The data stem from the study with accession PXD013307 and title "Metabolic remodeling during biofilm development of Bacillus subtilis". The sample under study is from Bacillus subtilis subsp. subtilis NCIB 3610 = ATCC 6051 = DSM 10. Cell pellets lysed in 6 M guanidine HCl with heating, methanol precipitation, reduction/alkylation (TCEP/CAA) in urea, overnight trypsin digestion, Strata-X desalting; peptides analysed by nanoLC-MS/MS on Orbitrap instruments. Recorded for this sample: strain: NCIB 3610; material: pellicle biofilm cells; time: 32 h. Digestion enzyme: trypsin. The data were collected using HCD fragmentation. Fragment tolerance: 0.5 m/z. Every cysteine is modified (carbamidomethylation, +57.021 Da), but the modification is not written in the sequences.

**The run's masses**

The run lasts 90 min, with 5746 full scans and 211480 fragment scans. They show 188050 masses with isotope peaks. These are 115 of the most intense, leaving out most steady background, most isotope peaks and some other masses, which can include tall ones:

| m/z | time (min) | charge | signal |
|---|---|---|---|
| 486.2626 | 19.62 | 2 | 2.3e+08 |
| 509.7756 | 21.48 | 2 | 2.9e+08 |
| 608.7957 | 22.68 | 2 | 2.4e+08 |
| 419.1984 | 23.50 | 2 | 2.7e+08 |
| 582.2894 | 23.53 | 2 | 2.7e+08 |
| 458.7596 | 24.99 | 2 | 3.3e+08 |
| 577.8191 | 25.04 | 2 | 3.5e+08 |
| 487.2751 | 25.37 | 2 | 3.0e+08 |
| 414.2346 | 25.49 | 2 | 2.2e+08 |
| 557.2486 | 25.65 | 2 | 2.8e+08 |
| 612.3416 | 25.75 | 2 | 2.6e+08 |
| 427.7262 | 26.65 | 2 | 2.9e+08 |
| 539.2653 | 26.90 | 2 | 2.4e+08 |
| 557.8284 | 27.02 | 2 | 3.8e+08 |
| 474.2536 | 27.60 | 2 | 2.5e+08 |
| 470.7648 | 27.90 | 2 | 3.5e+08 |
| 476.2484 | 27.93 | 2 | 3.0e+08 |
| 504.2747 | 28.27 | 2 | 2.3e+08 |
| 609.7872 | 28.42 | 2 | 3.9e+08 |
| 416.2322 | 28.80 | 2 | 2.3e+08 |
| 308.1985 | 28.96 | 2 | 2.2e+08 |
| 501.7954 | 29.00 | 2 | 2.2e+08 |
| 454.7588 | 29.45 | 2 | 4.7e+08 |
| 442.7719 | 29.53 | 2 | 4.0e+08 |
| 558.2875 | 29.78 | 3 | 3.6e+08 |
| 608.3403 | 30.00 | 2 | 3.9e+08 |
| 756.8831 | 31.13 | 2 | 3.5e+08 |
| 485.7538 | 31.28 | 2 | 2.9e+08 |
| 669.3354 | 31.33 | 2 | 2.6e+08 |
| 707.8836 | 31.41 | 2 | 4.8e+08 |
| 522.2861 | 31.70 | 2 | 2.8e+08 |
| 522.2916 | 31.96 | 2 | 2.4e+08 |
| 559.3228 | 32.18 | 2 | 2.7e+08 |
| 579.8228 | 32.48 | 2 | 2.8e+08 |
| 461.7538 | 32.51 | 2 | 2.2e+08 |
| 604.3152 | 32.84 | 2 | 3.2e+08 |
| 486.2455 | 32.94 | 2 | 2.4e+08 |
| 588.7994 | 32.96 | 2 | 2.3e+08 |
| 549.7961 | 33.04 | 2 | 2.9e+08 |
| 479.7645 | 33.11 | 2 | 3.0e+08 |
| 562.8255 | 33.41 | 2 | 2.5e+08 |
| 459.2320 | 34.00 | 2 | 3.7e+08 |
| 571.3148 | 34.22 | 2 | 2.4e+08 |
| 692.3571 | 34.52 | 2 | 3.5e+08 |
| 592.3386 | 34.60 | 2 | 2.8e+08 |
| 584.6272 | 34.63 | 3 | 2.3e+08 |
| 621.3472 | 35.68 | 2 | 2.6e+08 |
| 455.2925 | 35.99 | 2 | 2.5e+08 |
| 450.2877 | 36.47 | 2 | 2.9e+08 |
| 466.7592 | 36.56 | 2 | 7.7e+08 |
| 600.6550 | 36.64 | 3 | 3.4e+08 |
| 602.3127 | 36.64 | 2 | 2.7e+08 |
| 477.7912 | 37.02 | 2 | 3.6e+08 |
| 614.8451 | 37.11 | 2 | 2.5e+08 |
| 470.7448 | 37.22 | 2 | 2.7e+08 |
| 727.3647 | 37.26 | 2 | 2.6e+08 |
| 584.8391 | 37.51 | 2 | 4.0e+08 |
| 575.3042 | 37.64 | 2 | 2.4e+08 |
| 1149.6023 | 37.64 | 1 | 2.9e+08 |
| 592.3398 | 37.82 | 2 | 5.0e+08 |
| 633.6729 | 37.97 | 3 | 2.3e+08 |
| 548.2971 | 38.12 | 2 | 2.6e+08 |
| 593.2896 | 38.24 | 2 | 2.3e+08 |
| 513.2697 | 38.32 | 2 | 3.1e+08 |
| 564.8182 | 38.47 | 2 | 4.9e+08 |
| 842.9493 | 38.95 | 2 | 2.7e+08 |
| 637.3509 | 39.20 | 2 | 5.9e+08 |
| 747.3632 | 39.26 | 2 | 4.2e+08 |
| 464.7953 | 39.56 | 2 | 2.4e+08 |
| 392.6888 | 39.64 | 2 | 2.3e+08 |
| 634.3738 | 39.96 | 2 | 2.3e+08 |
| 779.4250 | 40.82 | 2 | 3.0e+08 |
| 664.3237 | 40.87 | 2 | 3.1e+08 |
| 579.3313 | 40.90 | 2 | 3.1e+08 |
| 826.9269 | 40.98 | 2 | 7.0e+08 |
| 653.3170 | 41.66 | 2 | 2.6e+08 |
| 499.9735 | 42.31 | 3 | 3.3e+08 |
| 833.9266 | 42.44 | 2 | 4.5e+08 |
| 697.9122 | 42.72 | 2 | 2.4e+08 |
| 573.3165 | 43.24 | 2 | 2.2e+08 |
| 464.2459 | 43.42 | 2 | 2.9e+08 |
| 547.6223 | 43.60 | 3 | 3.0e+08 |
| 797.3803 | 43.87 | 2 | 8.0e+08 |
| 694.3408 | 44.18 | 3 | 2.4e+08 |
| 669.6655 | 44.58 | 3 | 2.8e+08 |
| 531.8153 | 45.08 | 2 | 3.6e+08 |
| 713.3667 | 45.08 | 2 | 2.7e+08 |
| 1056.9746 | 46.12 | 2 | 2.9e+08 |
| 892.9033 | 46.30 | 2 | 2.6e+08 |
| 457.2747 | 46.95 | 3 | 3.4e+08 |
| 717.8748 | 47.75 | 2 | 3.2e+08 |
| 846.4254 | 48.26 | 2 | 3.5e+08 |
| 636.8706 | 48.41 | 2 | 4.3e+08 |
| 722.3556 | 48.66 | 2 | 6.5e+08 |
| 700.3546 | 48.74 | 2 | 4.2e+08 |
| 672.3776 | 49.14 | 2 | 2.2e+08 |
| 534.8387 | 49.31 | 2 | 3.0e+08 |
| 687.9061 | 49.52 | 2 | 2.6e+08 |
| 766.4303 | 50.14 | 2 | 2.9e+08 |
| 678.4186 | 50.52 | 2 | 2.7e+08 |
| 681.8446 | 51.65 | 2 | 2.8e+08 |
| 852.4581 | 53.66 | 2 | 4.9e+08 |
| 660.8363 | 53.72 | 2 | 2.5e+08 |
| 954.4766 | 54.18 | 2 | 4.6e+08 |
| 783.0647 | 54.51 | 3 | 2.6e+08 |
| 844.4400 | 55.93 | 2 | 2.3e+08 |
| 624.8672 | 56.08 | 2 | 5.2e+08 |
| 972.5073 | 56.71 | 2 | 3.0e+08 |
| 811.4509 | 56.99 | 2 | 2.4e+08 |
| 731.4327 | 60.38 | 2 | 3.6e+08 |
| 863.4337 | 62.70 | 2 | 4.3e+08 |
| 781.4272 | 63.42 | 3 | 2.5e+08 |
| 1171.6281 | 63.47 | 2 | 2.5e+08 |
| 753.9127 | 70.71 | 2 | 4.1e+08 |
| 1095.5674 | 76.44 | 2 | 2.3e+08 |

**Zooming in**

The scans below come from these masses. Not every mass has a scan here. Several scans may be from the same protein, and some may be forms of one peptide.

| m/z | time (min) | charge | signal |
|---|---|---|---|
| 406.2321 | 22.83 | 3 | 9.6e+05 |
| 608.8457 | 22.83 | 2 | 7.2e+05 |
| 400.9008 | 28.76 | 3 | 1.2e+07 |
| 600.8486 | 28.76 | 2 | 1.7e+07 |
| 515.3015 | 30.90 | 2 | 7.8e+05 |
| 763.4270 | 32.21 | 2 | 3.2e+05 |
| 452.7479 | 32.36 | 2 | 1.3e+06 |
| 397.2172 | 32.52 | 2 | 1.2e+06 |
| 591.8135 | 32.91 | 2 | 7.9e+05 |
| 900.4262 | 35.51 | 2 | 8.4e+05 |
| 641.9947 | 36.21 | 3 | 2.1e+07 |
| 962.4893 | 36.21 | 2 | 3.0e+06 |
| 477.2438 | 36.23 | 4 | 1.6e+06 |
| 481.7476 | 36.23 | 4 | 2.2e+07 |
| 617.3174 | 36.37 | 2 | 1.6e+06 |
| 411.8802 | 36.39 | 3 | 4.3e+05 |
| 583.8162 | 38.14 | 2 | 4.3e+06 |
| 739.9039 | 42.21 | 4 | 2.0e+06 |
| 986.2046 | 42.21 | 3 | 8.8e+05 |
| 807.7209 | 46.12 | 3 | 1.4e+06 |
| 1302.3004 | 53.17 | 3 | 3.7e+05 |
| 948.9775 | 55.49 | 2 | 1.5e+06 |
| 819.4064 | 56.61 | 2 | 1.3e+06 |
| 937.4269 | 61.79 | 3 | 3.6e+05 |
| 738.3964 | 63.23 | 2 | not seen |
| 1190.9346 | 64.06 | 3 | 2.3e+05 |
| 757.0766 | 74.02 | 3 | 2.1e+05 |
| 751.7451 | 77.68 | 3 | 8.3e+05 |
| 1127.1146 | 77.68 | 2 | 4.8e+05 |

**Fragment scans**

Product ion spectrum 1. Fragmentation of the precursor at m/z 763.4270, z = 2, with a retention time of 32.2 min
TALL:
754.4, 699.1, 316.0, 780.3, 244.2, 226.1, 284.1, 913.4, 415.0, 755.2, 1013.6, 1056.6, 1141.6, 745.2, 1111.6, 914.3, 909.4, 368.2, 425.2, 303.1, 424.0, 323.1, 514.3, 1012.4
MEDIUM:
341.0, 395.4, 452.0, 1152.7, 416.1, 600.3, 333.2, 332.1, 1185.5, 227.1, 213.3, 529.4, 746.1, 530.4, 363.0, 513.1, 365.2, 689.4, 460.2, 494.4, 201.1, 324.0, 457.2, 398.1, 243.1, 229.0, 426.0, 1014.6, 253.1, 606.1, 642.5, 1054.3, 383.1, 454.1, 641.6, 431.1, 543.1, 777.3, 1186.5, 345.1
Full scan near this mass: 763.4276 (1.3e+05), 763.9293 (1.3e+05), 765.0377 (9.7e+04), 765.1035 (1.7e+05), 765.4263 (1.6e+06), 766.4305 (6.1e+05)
Match: ENIRVNSISAGPIR [almost certain]
Peak identities:
* 754.4 = precursor-H2O++
* 699.1 = y13++
* 244.2 = b2
* 226.1 = b2-H2O
* 1013.6 = y10
* 1141.6 = b11
* 909.4 = b8-NH3
* 600.3 = y6
* 513.1 = b4 or y5
* 1014.6 = y10 isotope

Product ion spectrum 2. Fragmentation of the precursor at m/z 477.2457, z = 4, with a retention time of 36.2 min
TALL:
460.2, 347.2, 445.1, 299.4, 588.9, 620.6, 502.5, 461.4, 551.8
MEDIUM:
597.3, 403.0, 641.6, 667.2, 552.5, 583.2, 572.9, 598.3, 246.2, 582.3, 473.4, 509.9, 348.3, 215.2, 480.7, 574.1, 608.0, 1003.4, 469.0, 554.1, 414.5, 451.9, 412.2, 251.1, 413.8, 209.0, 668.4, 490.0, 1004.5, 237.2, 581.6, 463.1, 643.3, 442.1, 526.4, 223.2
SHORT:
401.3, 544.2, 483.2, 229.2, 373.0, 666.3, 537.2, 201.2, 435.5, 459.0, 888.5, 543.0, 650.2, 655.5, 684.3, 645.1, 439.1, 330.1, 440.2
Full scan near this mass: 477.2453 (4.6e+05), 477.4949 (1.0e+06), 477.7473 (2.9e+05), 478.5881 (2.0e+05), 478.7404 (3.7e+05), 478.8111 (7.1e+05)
Match: GIT(-18.01)GENLHVDSGFHITAR [about even] or GITGE(-18.01)NLHVDSGFHITAR [less likely]
The fragments leave the site open.
Peak identities (first sequence):
* 460.2 = y4
* 347.2 = y3
* 299.4 = y5++
* 620.6 = y11++
* 502.5 = y9++
* 461.4 = y4 isotope
* 551.8 = y10++
* 597.3 = y5
* 667.2 = b7
* 246.2 = y2
* 509.9 = b10++
* 1003.4 = y9
* 554.1 = b6
* 412.2 = a5
* 1004.5 = y9 isotope
* 401.3 = y7++
* 537.2 = b6-NH3
* 888.5 = y8
* 655.5 = b13++
* 330.1 = y3-NH3
* 440.2 = b5

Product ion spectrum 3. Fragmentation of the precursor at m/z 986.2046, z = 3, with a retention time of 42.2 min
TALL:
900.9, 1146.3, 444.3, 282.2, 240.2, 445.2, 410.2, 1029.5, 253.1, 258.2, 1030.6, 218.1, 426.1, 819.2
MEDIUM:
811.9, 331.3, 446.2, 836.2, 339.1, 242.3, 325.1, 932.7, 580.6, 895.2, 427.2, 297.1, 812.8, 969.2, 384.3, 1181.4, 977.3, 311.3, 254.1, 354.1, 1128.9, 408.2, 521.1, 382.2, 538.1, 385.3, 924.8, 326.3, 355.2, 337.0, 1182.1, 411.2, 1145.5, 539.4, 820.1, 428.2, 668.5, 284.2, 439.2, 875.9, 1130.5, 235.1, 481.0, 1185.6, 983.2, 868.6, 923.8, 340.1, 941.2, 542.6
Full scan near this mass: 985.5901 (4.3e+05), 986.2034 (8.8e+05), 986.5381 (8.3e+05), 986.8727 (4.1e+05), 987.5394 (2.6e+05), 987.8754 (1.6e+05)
Match: SVAPALGAGNGVVLKPHEETPICGGTLIAK [almost certain]
Peak identities:
* 900.9 = y27+++
* 444.3 = y4
* 240.2 = b3-H2O
* 410.2 = y8++
* 1029.5 = y10
* 258.2 = b3
* 218.1 = y2
* 426.1 = b5
* 819.2 = y8
* 811.9 = y15++
* 331.3 = y3
* 932.7 = y17++
* 1181.4 = y23++
* 408.2 = b5-H2O
* 1145.5 = y22++
* 820.1 = y8 isotope
* 875.9 = y16++
* 1130.5 = y11

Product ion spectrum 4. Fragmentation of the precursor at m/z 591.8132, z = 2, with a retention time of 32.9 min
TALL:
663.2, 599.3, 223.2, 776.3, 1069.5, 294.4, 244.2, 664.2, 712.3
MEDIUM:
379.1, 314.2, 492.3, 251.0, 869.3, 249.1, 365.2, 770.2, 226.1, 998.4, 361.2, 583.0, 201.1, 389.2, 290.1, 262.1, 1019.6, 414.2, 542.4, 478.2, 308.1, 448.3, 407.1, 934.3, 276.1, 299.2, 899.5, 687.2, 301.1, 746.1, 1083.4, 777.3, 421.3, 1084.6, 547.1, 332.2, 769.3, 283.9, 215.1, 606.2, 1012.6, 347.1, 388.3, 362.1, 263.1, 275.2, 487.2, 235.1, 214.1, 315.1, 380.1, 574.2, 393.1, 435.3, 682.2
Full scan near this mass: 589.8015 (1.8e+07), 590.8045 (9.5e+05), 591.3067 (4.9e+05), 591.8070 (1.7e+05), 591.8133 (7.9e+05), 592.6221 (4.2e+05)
Match: VGSYIGQLAM(+15.99)K [almost certain]
Peak identities:
* 663.2 = y6
* 776.3 = y7
* 294.4 = y2
* 244.2 = b3
* 664.2 = y6 isotope
* 365.2 = y3
* 226.1 = b3-H2O
* 583.0 = precursor-H2O++
* 389.2 = b4-H2O
* 1019.6 = b10-NH3
* 542.4 = y10++
* 478.2 = y4
* 407.1 = b4
* 276.1 = y2-H2O
* 1083.4 = y10
* 777.3 = y7 isotope
* 606.2 = y5

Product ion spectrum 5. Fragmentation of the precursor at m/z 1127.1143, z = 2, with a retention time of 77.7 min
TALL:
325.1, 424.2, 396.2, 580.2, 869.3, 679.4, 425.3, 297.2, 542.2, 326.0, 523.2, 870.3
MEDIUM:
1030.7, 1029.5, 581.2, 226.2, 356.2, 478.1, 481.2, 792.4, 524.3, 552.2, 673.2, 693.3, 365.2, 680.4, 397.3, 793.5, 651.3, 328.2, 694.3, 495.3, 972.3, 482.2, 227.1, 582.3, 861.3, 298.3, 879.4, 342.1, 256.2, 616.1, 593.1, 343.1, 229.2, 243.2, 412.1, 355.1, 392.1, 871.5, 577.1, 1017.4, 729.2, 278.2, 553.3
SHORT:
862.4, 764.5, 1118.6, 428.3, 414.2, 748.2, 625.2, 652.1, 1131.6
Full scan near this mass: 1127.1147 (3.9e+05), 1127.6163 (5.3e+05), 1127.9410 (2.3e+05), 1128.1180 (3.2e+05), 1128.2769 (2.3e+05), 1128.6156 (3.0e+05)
Match: VPAGVVGVISPFNFPFFLSMK [almost certain]
Peak identities:
* 325.1 = b4
* 424.2 = b5
* 396.2 = a5
* 580.2 = b7
* 869.3 = y7
* 679.4 = b8
* 523.2 = b6
* 870.3 = y7 isotope
* 581.2 = b7 isotope
* 478.1 = y4
* 792.4 = b9
* 552.2 = a7
* 365.2 = y3
* 680.4 = b8 isotope
* 651.3 = a8
* 495.3 = a6
* 879.4 = b10
* 625.2 = y5

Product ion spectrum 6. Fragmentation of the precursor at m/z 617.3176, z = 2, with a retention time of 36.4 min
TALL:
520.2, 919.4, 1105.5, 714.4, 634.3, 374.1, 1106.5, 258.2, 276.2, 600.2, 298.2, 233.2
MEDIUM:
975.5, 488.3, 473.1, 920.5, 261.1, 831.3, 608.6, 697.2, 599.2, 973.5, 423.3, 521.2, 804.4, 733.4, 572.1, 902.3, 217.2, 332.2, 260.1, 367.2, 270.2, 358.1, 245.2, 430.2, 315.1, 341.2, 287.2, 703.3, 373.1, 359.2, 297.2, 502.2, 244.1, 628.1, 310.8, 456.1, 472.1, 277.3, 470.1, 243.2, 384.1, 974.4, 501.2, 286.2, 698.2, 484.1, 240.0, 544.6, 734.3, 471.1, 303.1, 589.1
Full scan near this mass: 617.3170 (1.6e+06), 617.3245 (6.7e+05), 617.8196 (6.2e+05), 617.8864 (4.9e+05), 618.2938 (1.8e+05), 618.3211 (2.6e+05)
Match: KWDAVNPFEK [almost certain]
Peak identities:
* 520.2 = y4
* 919.4 = y8
* 1105.5 = y9
* 714.4 = b6
* 634.3 = y5
* 1106.5 = y9 isotope
* 276.2 = y2
* 600.2 = b5
* 298.2 = b2-NH3
* 473.1 = a4
* 920.5 = y8 isotope
* 608.6 = precursor-H2O++
* 423.3 = y3
* 521.2 = y4 isotope
* 804.4 = y7
* 733.4 = y6
* 367.2 = y6++
* 430.2 = b3
* 315.1 = b2
* 287.2 = a2
* 297.2 = b2-H2O
* 502.2 = y4-H2O
* 501.2 = b4
* 484.1 = b4-NH3
* 734.3 = y6 isotope

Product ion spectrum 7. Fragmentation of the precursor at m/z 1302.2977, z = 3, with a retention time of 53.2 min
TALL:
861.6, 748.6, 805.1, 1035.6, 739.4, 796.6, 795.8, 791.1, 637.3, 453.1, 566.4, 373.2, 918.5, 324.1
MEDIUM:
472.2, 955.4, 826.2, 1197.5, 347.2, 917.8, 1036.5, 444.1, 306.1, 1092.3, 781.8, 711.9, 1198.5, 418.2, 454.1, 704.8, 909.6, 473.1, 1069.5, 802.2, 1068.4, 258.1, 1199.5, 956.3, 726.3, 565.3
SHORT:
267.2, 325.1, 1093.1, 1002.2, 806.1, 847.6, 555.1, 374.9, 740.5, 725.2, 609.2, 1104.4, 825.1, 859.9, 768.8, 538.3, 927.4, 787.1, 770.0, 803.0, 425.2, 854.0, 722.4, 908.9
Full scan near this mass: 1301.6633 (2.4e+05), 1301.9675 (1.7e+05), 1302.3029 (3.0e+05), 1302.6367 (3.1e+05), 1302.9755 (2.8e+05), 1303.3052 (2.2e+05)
Match: SVHELAGTLDRNDSIILPCDVTNDAEIETCFASIK with an M+1 precursor [highly likely] or SVHELAGTLDRNDSIILPCDVTN(+0.98)DAEIETCFASIK [less likely] or SVHELAGTLDRN(+0.98)DSIILPCDVTNDAEIETCFASIK [less likely]
The extra dalton could be deamidation or an isotope peak.
Peak identities (first sequence):
* 861.6 = b16++
* 748.6 = b14++
* 805.1 = b15++
* 1035.6 = y18++
* 637.3 = b6
* 453.1 = b4
* 566.4 = b5
* 324.1 = b3
* 955.4 = y8
* 826.2 = y7
* 1197.5 = y10
* 347.2 = y3
* 917.8 = b17++
* 306.1 = b3-H2O
* 1092.3 = y19++
* 1198.5 = y10 isotope
* 418.2 = y4
* 454.1 = b4 isotope
* 704.8 = b13++
* 1068.4 = y9
* 956.3 = y8 isotope
* 565.3 = y5
* 725.2 = y6
* 609.2 = a6
* 1104.4 = b20++
* 538.3 = a5
* 425.2 = a4
* 908.9 = b17-H2O++

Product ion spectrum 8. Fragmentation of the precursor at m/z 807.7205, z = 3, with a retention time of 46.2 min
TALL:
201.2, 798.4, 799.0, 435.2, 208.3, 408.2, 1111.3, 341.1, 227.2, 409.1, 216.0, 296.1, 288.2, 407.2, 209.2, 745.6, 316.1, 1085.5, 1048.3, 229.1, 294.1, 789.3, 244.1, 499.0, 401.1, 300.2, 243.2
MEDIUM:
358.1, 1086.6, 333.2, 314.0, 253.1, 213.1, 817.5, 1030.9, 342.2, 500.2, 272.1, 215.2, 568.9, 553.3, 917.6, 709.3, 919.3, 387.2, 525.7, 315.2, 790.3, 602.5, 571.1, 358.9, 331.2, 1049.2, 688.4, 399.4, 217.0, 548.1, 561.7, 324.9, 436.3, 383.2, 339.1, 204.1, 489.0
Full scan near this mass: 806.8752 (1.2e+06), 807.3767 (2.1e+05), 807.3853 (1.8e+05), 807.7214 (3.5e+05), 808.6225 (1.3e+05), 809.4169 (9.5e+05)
Match: none found

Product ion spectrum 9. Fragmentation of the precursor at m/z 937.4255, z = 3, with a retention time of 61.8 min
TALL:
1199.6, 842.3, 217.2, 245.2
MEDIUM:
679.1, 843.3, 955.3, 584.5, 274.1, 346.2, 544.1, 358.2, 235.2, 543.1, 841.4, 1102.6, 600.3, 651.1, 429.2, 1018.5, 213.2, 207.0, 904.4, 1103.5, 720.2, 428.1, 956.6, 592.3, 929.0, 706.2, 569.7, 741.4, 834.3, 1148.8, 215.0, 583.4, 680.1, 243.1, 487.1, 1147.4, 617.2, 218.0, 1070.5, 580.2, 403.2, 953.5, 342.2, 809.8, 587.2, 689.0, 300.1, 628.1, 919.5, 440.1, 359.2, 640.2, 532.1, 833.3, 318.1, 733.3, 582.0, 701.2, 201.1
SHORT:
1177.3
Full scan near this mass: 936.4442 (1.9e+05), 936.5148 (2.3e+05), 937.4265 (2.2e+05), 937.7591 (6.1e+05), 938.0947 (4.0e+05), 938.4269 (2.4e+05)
Match: FSETDMFGHMNNVTPFIYFEEVR [almost certain]
Peak identities:
* 1199.6 = y9
* 842.3 = y6
* 217.2 = b2-H2O
* 679.1 = y5
* 843.3 = y6 isotope
* 955.3 = y7
* 274.1 = y2
* 235.2 = b2
* 1102.6 = y8
* 600.3 = y9++
* 207.0 = a2
* 1103.5 = y8 isotope
* 592.3 = b10++
* 706.2 = b12++
* 680.1 = y5 isotope
* 580.2 = b5
* 403.2 = y3
* 919.5 = b16-H2O++
* 532.1 = y4

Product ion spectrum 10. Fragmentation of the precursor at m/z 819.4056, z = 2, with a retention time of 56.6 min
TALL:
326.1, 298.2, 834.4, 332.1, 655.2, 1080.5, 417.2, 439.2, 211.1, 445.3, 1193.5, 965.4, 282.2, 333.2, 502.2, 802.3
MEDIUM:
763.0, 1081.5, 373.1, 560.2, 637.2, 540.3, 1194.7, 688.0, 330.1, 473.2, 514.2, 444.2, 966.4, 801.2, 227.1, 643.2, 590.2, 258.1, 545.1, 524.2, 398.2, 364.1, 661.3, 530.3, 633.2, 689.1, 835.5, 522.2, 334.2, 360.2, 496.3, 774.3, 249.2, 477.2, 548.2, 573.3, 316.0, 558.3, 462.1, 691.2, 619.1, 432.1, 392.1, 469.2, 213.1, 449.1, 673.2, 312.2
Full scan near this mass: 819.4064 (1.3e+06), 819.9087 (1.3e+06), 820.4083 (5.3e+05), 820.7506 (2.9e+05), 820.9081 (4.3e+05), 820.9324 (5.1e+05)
Match: LPAYIDMPFQEWK [almost certain]
Peak identities:
* 834.4 = y6
* 1080.5 = y8
* 417.2 = a4
* 211.1 = b2
* 445.3 = b4
* 1193.5 = y9
* 965.4 = y7
* 282.2 = b3
* 333.2 = y2
* 763.0 = y12++
* 1081.5 = y8 isotope
* 540.3 = b5-H2O
* 1194.7 = y9 isotope
* 444.2 = y3-H2O
* 966.4 = y7 isotope
* 590.2 = y4
* 530.3 = a5
* 835.5 = y6 isotope
* 558.3 = b5
* 462.1 = y3
* 673.2 = b6

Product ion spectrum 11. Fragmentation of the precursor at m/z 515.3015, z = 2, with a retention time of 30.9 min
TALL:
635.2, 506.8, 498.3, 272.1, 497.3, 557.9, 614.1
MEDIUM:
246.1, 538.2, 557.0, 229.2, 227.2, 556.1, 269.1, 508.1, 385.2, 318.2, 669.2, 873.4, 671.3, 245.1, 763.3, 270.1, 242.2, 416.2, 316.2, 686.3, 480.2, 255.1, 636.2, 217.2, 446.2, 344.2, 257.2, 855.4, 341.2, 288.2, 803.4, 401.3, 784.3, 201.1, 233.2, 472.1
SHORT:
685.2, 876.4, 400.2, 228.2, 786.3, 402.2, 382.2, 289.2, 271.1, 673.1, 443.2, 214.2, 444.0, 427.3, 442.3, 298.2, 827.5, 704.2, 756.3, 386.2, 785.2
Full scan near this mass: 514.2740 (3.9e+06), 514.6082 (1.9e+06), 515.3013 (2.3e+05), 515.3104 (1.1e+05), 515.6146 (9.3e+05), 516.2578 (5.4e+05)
Match: RSIAWGIAR [almost certain]
Peak identities:
* 246.1 = y2
* 873.4 = y8
* 671.3 = b6
* 416.2 = y4
* 855.4 = b8
* 341.2 = y3-H2O
* 786.3 = y7

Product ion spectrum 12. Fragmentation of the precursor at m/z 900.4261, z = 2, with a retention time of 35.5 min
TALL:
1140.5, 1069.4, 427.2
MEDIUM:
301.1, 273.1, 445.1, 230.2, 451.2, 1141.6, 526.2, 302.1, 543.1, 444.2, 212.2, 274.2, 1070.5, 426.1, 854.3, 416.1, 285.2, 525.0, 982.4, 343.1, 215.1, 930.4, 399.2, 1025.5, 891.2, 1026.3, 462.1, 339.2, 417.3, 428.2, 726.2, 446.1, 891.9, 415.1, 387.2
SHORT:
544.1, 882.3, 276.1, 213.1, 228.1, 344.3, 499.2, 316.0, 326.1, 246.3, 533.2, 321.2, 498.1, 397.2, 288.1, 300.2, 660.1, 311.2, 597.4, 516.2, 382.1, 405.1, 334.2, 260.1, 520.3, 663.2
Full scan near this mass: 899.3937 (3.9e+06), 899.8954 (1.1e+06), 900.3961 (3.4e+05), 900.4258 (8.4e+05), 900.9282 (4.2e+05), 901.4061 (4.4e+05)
Match: QTMTVVASQQCDYLR [almost certain]
Peak identities:
* 1140.5 = y9
* 1069.4 = y8
* 445.1 = b4-NH3
* 230.2 = b2
* 451.2 = y3
* 1141.6 = y9 isotope
* 444.2 = b4-H2O
* 1070.5 = y8 isotope
* 854.3 = y6
* 982.4 = y7
* 343.1 = b3-H2O
* 462.1 = b4
* 726.2 = y5
* 533.2 = a5
* 288.1 = y2

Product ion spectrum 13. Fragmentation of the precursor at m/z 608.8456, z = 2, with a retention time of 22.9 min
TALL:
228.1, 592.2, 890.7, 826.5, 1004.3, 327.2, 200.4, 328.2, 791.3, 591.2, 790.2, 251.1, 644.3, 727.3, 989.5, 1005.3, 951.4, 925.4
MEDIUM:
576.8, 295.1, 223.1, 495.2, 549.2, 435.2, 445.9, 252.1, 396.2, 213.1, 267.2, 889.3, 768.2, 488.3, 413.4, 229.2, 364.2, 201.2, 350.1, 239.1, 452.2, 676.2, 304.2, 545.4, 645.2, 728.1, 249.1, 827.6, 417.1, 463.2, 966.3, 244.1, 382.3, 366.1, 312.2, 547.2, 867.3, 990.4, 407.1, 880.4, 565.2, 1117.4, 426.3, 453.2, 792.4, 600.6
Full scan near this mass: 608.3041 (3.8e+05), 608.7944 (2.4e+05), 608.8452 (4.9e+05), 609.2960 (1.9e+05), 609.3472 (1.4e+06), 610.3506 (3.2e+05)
Match: NIVVM(+15.99)GVANKR [almost certain]
Peak identities:
* 228.1 = b2
* 890.7 = y8
* 327.2 = b3
* 791.3 = y7
* 644.3 = y6
* 989.5 = y9
* 495.2 = y9++
* 445.9 = y8++
* 396.2 = y7++
* 488.3 = y4
* 645.2 = y6 isotope
* 417.1 = y3
* 990.4 = y9 isotope
* 426.3 = b4
* 792.4 = y7 isotope

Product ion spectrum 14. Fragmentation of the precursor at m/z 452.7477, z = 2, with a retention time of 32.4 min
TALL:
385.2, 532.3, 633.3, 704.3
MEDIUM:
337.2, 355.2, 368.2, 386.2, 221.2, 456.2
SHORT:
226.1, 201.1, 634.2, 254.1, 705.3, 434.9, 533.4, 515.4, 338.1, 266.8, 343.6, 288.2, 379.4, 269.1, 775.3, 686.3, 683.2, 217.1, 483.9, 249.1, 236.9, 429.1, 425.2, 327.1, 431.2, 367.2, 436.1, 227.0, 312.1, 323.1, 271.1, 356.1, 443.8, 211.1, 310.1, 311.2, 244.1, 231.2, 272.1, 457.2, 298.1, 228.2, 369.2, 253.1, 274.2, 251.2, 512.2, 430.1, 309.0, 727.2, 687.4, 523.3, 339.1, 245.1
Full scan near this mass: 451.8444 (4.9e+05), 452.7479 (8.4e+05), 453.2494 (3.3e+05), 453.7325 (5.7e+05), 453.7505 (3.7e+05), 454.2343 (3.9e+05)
Match: EAATFPIR [almost certain]
Peak identities:
* 385.2 = y3
* 532.3 = y4
* 633.3 = y5
* 704.3 = y6
* 355.2 = b4-H2O
* 368.2 = y3-NH3
* 386.2 = y3 isotope
* 201.1 = b2
* 634.2 = y5 isotope
* 254.1 = b3-H2O
* 705.3 = y6 isotope
* 533.4 = y4 isotope
* 288.2 = y2
* 686.3 = y6-H2O
* 367.2 = y3-H2O
* 271.1 = y2-NH3
* 356.1 = b4-H2O isotope
* 244.1 = a3
* 272.1 = b3
* 369.2 = y3-NH3 isotope

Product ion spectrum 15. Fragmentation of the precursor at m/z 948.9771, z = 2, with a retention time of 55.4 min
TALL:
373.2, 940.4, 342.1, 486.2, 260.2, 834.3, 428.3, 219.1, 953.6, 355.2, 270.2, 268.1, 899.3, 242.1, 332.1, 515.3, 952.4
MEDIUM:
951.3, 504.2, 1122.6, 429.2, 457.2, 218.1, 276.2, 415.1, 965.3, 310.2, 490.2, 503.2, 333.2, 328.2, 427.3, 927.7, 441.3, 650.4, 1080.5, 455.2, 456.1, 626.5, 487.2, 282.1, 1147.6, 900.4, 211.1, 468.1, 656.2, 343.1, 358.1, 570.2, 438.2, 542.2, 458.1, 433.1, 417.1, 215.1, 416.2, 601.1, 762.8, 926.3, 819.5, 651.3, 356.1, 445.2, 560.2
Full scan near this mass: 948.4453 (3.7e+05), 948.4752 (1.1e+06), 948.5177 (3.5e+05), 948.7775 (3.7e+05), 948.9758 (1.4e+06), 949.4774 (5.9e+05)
Match: SMITALGTGIGEDFNLEK with an M+1 precursor [highly likely]
Peak identities:
* 940.4 = precursor-NH3++
* 486.2 = b5-H2O
* 219.1 = b2
* 332.1 = b3
* 951.3 = y8
* 504.2 = b5
* 276.2 = y2
* 415.1 = b4-H2O
* 503.2 = y4
* 650.4 = y5
* 487.2 = b5-H2O isotope
* 433.1 = b4

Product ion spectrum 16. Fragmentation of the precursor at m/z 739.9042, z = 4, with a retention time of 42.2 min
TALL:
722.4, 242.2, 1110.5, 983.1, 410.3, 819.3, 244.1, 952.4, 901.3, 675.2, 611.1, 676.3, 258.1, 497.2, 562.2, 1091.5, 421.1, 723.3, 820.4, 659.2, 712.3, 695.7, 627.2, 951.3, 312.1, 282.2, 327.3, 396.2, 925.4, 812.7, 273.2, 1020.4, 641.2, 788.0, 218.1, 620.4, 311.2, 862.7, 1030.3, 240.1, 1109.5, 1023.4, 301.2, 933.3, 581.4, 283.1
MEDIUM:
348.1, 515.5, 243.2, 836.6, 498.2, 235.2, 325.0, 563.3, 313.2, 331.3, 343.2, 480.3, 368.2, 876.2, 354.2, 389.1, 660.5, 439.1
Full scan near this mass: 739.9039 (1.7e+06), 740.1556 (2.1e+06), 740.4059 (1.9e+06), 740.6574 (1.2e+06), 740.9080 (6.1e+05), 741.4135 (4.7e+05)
The same neutral mass as scan 3, in a different charge state and at about the same time. Recurring here: that scan's b3, y2, y3 and y8.
Match: SVAPALGAGNGVVLKPHEETPICGGTLIAK [highly likely]
Peak identities:
* 819.3 = y8
* 258.1 = b3
* 659.2 = y7
* 218.1 = y2
* 515.5 = y10++
* 331.3 = y3
* 876.2 = y16++ or b27+++

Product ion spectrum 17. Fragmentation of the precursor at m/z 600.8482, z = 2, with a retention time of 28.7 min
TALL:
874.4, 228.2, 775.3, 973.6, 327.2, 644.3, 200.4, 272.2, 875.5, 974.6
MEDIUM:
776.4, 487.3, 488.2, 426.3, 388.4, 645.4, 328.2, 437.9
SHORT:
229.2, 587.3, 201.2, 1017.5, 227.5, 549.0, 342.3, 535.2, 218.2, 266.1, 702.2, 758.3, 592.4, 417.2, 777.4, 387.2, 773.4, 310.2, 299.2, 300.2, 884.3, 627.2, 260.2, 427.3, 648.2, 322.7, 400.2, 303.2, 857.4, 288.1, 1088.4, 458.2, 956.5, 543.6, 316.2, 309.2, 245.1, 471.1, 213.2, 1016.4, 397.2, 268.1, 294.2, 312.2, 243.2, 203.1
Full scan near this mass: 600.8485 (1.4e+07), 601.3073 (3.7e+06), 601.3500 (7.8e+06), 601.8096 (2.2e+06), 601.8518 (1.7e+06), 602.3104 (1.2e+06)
Against scan 13, the neutral mass is about 15.99 Da lighter. Recurring here: scan 13's b2, b3, b4, y3 and y6. Shifted by that mass, divided by the ion's charge: scan 13's y7 to 775.3, y7++ to 388.4, y8 to 874.4, y8++ to 437.9, y9 to 973.6.
Match: NIVVMGVANKR [almost certain]
Peak identities:
* 874.4 = y8
* 228.2 = b2
* 775.3 = y7
* 973.6 = y9
* 327.2 = b3
* 644.3 = y6
* 875.5 = y8 isotope
* 974.6 = y9 isotope
* 776.4 = y7 isotope
* 487.3 = y9++
* 426.3 = b4
* 388.4 = y7++
* 645.4 = y6 isotope
* 437.9 = y8++
* 587.3 = y5
* 758.3 = y7-NH3
* 417.2 = y3
* 310.2 = b3-NH3
* 299.2 = a3
* 427.3 = b4 isotope
* 322.7 = y6++
* 400.2 = y3-NH3
* 303.2 = y2
* 857.4 = y8-NH3
* 956.5 = y9-NH3
* 309.2 = b3-H2O
* 471.1 = y4-NH3
* 294.2 = y5++

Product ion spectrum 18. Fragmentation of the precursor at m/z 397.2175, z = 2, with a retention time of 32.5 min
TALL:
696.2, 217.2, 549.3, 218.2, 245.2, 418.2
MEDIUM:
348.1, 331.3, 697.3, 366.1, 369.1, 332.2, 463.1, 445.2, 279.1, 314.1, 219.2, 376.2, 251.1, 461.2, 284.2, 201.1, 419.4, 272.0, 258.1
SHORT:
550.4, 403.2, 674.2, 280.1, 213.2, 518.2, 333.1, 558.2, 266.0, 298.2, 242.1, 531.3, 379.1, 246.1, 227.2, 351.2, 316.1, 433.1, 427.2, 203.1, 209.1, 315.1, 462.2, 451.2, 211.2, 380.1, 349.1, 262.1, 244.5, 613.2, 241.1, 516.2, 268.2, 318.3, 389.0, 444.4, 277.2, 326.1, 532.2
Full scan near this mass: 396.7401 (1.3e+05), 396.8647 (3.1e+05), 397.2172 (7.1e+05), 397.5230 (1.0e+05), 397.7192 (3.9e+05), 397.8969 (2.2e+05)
Match: PFMSIAK [almost certain]
Peak identities:
* 696.2 = y6
* 217.2 = a2
* 549.3 = y5
* 218.2 = y2
* 245.2 = b2
* 418.2 = y4
* 348.1 = a3
* 331.3 = y3
* 697.3 = y6 isotope
* 463.1 = b4
* 445.2 = b4-H2O
* 376.2 = b3
* 201.1 = y2-NH3
* 419.4 = y4 isotope
* 550.4 = y5 isotope
* 558.2 = b5-H2O
* 531.3 = y5-H2O
* 227.2 = b2-H2O

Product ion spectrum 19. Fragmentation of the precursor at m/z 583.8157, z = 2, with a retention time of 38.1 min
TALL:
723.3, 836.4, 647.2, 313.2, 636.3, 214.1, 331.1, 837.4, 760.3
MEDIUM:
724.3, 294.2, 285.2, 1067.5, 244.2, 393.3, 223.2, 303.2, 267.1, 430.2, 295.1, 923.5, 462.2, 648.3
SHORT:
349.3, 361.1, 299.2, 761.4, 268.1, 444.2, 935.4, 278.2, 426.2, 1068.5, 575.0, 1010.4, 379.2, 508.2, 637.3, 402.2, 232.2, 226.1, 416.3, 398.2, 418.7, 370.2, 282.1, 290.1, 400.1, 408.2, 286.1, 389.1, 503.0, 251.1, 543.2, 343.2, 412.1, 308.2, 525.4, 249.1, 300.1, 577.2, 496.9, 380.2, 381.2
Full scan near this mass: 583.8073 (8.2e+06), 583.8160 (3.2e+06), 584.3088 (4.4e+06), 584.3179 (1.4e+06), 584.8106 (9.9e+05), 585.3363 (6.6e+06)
Relative to scan 4, this peptide measures about 16.00 Da lighter. The peaks in common include scan 4's b3. Shifted by that mass: scan 4's y2 to 278.2, y3 to 349.3, y4 to 462.2, y6 to 647.2, y7 to 760.3.
Match: VGSYIGQLAMK [almost certain]
Peak identities:
* 647.2 = y6
* 331.1 = y3-H2O
* 760.3 = y7
* 1067.5 = y10
* 244.2 = b3
* 923.5 = y8
* 462.2 = y4
* 648.3 = y6 isotope
* 349.3 = y3
* 761.4 = y7 isotope
* 444.2 = y4-H2O
* 278.2 = y2
* 1068.5 = y10 isotope
* 575.0 = precursor-H2O++
* 1010.4 = y9
* 379.2 = a4
* 226.1 = b3-H2O
* 389.1 = b4-H2O
* 577.2 = b6

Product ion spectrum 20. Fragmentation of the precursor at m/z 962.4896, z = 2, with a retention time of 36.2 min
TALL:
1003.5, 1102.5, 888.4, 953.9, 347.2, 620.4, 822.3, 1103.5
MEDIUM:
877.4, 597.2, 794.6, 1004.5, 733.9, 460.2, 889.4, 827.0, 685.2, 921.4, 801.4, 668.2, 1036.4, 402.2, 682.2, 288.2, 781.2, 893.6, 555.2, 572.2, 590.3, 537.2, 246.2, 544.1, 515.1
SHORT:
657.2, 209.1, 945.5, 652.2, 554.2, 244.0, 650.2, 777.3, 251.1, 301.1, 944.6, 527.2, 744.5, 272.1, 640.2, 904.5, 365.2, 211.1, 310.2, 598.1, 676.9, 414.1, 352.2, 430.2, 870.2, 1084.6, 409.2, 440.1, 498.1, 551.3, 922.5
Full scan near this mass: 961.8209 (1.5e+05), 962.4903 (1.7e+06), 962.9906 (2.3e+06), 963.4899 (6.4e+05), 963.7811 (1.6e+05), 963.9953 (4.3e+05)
Match: GITGENLHVDSGFHITAR [almost certain]
Peak identities:
* 1003.5 = y9
* 1102.5 = y10
* 888.4 = y8
* 953.9 = precursor-H2O++
* 347.2 = y3
* 620.4 = y11++
* 822.3 = b8
* 1103.5 = y10 isotope
* 877.4 = y16++
* 597.2 = y5
* 1004.5 = y9 isotope
* 733.9 = y13++
* 460.2 = y4
* 889.4 = y8 isotope
* 827.0 = y15++
* 685.2 = b7
* 921.4 = b9
* 801.4 = y7
* 668.2 = b7-NH3
* 1036.4 = b10
* 555.2 = b6-NH3
* 572.2 = b6
* 246.2 = y2
* 554.2 = b6-H2O
* 244.0 = a3
* 301.1 = a4
* 744.5 = y6
* 272.1 = b3
* 904.5 = b9-NH3
* 598.1 = y5 isotope
* 676.9 = y12++
* 430.2 = a5
* 1084.6 = y10-H2O
* 440.1 = b5-H2O
* 922.5 = b9 isotope

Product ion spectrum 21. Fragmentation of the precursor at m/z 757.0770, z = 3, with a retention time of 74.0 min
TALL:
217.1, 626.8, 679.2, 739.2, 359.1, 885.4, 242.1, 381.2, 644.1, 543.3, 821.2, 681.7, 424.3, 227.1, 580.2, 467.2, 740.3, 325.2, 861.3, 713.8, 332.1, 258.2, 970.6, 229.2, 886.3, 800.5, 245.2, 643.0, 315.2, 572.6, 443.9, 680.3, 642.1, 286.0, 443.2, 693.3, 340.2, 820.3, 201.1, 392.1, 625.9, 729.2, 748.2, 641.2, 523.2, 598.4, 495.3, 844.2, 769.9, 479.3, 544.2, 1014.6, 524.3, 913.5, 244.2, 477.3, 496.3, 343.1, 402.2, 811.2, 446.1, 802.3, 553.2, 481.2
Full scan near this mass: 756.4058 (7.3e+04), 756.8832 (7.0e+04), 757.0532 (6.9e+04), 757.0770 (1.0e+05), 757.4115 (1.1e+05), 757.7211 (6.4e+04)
Compared with scan 5, the neutral mass is about 16.00 Da heavier. Recurring here: that scan's b4, b5 and b6. Shifted by that mass: that scan's y3 to 381.2, y5 to 641.2, y7 to 885.4.
Match: VPAGVVGVISPFNFPFFLSM(+15.99)K [highly likely]
Peak identities:
* 739.2 = y12++
* 885.4 = y7
* 381.2 = y3
* 424.3 = b5
* 325.2 = b4
* 886.3 = y7 isotope
* 641.2 = y5
* 523.2 = b6

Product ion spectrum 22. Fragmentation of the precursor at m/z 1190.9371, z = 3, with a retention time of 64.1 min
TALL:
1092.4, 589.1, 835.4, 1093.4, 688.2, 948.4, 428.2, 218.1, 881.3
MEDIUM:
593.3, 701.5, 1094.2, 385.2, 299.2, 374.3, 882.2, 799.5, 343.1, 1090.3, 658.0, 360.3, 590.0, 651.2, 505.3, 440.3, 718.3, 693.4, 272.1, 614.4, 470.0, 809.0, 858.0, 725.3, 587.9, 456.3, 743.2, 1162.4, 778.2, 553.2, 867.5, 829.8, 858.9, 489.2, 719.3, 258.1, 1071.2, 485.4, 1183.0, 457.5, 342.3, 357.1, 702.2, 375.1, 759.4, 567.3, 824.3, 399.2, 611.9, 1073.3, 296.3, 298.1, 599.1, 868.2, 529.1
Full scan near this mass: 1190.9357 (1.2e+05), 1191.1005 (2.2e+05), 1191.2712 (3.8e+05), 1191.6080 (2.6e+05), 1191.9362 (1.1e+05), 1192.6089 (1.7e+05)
Match: AARPMMTEGGSIVTLTYLGGELVMPNYNVMGVAK [highly likely]
Peak identities:
* 1092.4 = y10
* 1093.4 = y10 isotope
* 218.1 = y2
* 881.3 = y8
* 299.2 = b3
* 374.3 = y4
* 505.3 = y5
* 718.3 = y7
* 809.0 = b16++
* 759.4 = b7

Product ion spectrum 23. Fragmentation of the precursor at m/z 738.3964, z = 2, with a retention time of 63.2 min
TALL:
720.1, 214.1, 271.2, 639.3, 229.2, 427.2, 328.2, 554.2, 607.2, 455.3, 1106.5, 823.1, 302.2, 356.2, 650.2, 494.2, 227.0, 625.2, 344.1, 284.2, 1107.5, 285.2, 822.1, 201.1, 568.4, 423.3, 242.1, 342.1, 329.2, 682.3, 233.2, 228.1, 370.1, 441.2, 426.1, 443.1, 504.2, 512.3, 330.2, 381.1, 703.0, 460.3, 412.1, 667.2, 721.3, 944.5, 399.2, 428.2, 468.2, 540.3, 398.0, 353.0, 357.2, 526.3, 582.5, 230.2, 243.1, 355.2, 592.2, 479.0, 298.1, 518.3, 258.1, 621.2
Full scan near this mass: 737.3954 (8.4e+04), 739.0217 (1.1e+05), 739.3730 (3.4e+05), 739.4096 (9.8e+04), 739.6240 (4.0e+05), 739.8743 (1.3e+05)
Match: unidentified

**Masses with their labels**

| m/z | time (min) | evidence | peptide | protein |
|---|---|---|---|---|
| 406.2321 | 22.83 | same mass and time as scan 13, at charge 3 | NIVVM(+15.99)GVANKR | fabI |
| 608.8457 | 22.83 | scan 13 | NIVVM(+15.99)GVANKR | fabI |
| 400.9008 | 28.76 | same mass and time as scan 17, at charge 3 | NIVVMGVANKR | fabI |
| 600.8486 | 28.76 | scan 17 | NIVVMGVANKR | fabI |
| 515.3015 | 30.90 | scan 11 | RSIAWGIAR | fabI |
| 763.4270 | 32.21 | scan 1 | ENIRVNSISAGPIR | fabI |
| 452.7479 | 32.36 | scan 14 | EAATFPIR | yfmT |
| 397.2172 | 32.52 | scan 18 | PFMSIAK | yfmT |
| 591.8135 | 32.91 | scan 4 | VGSYIGQLAM(+15.99)K | yfmT |
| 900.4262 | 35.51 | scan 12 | QTMTVVASQQCDYLR | ysmA |
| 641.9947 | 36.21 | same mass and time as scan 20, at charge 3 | GITGENLHVDSGFHITAR | fabI |
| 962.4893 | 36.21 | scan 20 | GITGENLHVDSGFHITAR | fabI |
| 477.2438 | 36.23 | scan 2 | GIT(-18.01)GENLHVDSGFHITAR (site uncertain) | fabI |
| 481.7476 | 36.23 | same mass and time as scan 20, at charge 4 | GITGENLHVDSGFHITAR | fabI |
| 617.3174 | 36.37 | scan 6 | KWDAVNPFEK | yfmT |
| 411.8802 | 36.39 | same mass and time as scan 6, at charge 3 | KWDAVNPFEK | yfmT |
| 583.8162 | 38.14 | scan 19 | VGSYIGQLAMK | yfmT |
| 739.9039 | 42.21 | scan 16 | SVAPALGAGNGVVLKPHEETPICGGTLIAK | yfmT |
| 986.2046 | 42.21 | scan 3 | SVAPALGAGNGVVLKPHEETPICGGTLIAK | yfmT |
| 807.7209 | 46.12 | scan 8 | unknown | - |
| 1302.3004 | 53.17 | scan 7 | SVHELAGTLDRNDSIILPCDVTNDAEIETCFASIK with an M+1 precursor | fabI |
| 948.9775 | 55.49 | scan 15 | SMITALGTGIGEDFNLEK with an M+1 precursor | gyrB |
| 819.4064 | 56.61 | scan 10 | LPAYIDMPFQEWK | ysmA |
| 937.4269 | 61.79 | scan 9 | FSETDMFGHMNNVTPFIYFEEVR | ysmA |
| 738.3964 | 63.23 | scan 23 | unknown | - |
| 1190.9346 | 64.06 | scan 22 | AARPMMTEGGSIVTLTYLGGELVMPNYNVMGVAK | fabI |
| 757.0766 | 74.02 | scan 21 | VPAGVVGVISPFNFPFFLSM(+15.99)K | yfmT |
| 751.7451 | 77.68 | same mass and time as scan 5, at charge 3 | VPAGVVGVISPFNFPFFLSMK | yfmT |
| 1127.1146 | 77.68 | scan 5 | VPAGVVGVISPFNFPFFLSMK | yfmT |

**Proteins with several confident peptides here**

- Scans 1, 2, 7, 11, 13, 17, 20 and 22: 6 peptides of Enoyl-[acyl-carrier-protein] reductase [NADH] FabI (fabI, P54616). These scans cover residues 9-27, 48-82, 132-165, 182-195 and 241-258 of its 258 residues.
- Scans 3, 4, 5, 6, 14, 16, 18, 19 and 21: 6 peptides of Benzaldehyde dehydrogenase YfmT (yfmT, O06478). These scans cover residues 60-69, 115-122, 142-192, 235-245 and 373-379 of its 485 residues.
- Scans 9, 10 and 12: 3 peptides of Uncharacterized protein YsmA (ysmA, P11469). These scans cover residues 3-15, 28-50 and 65-79 of its 147 residues.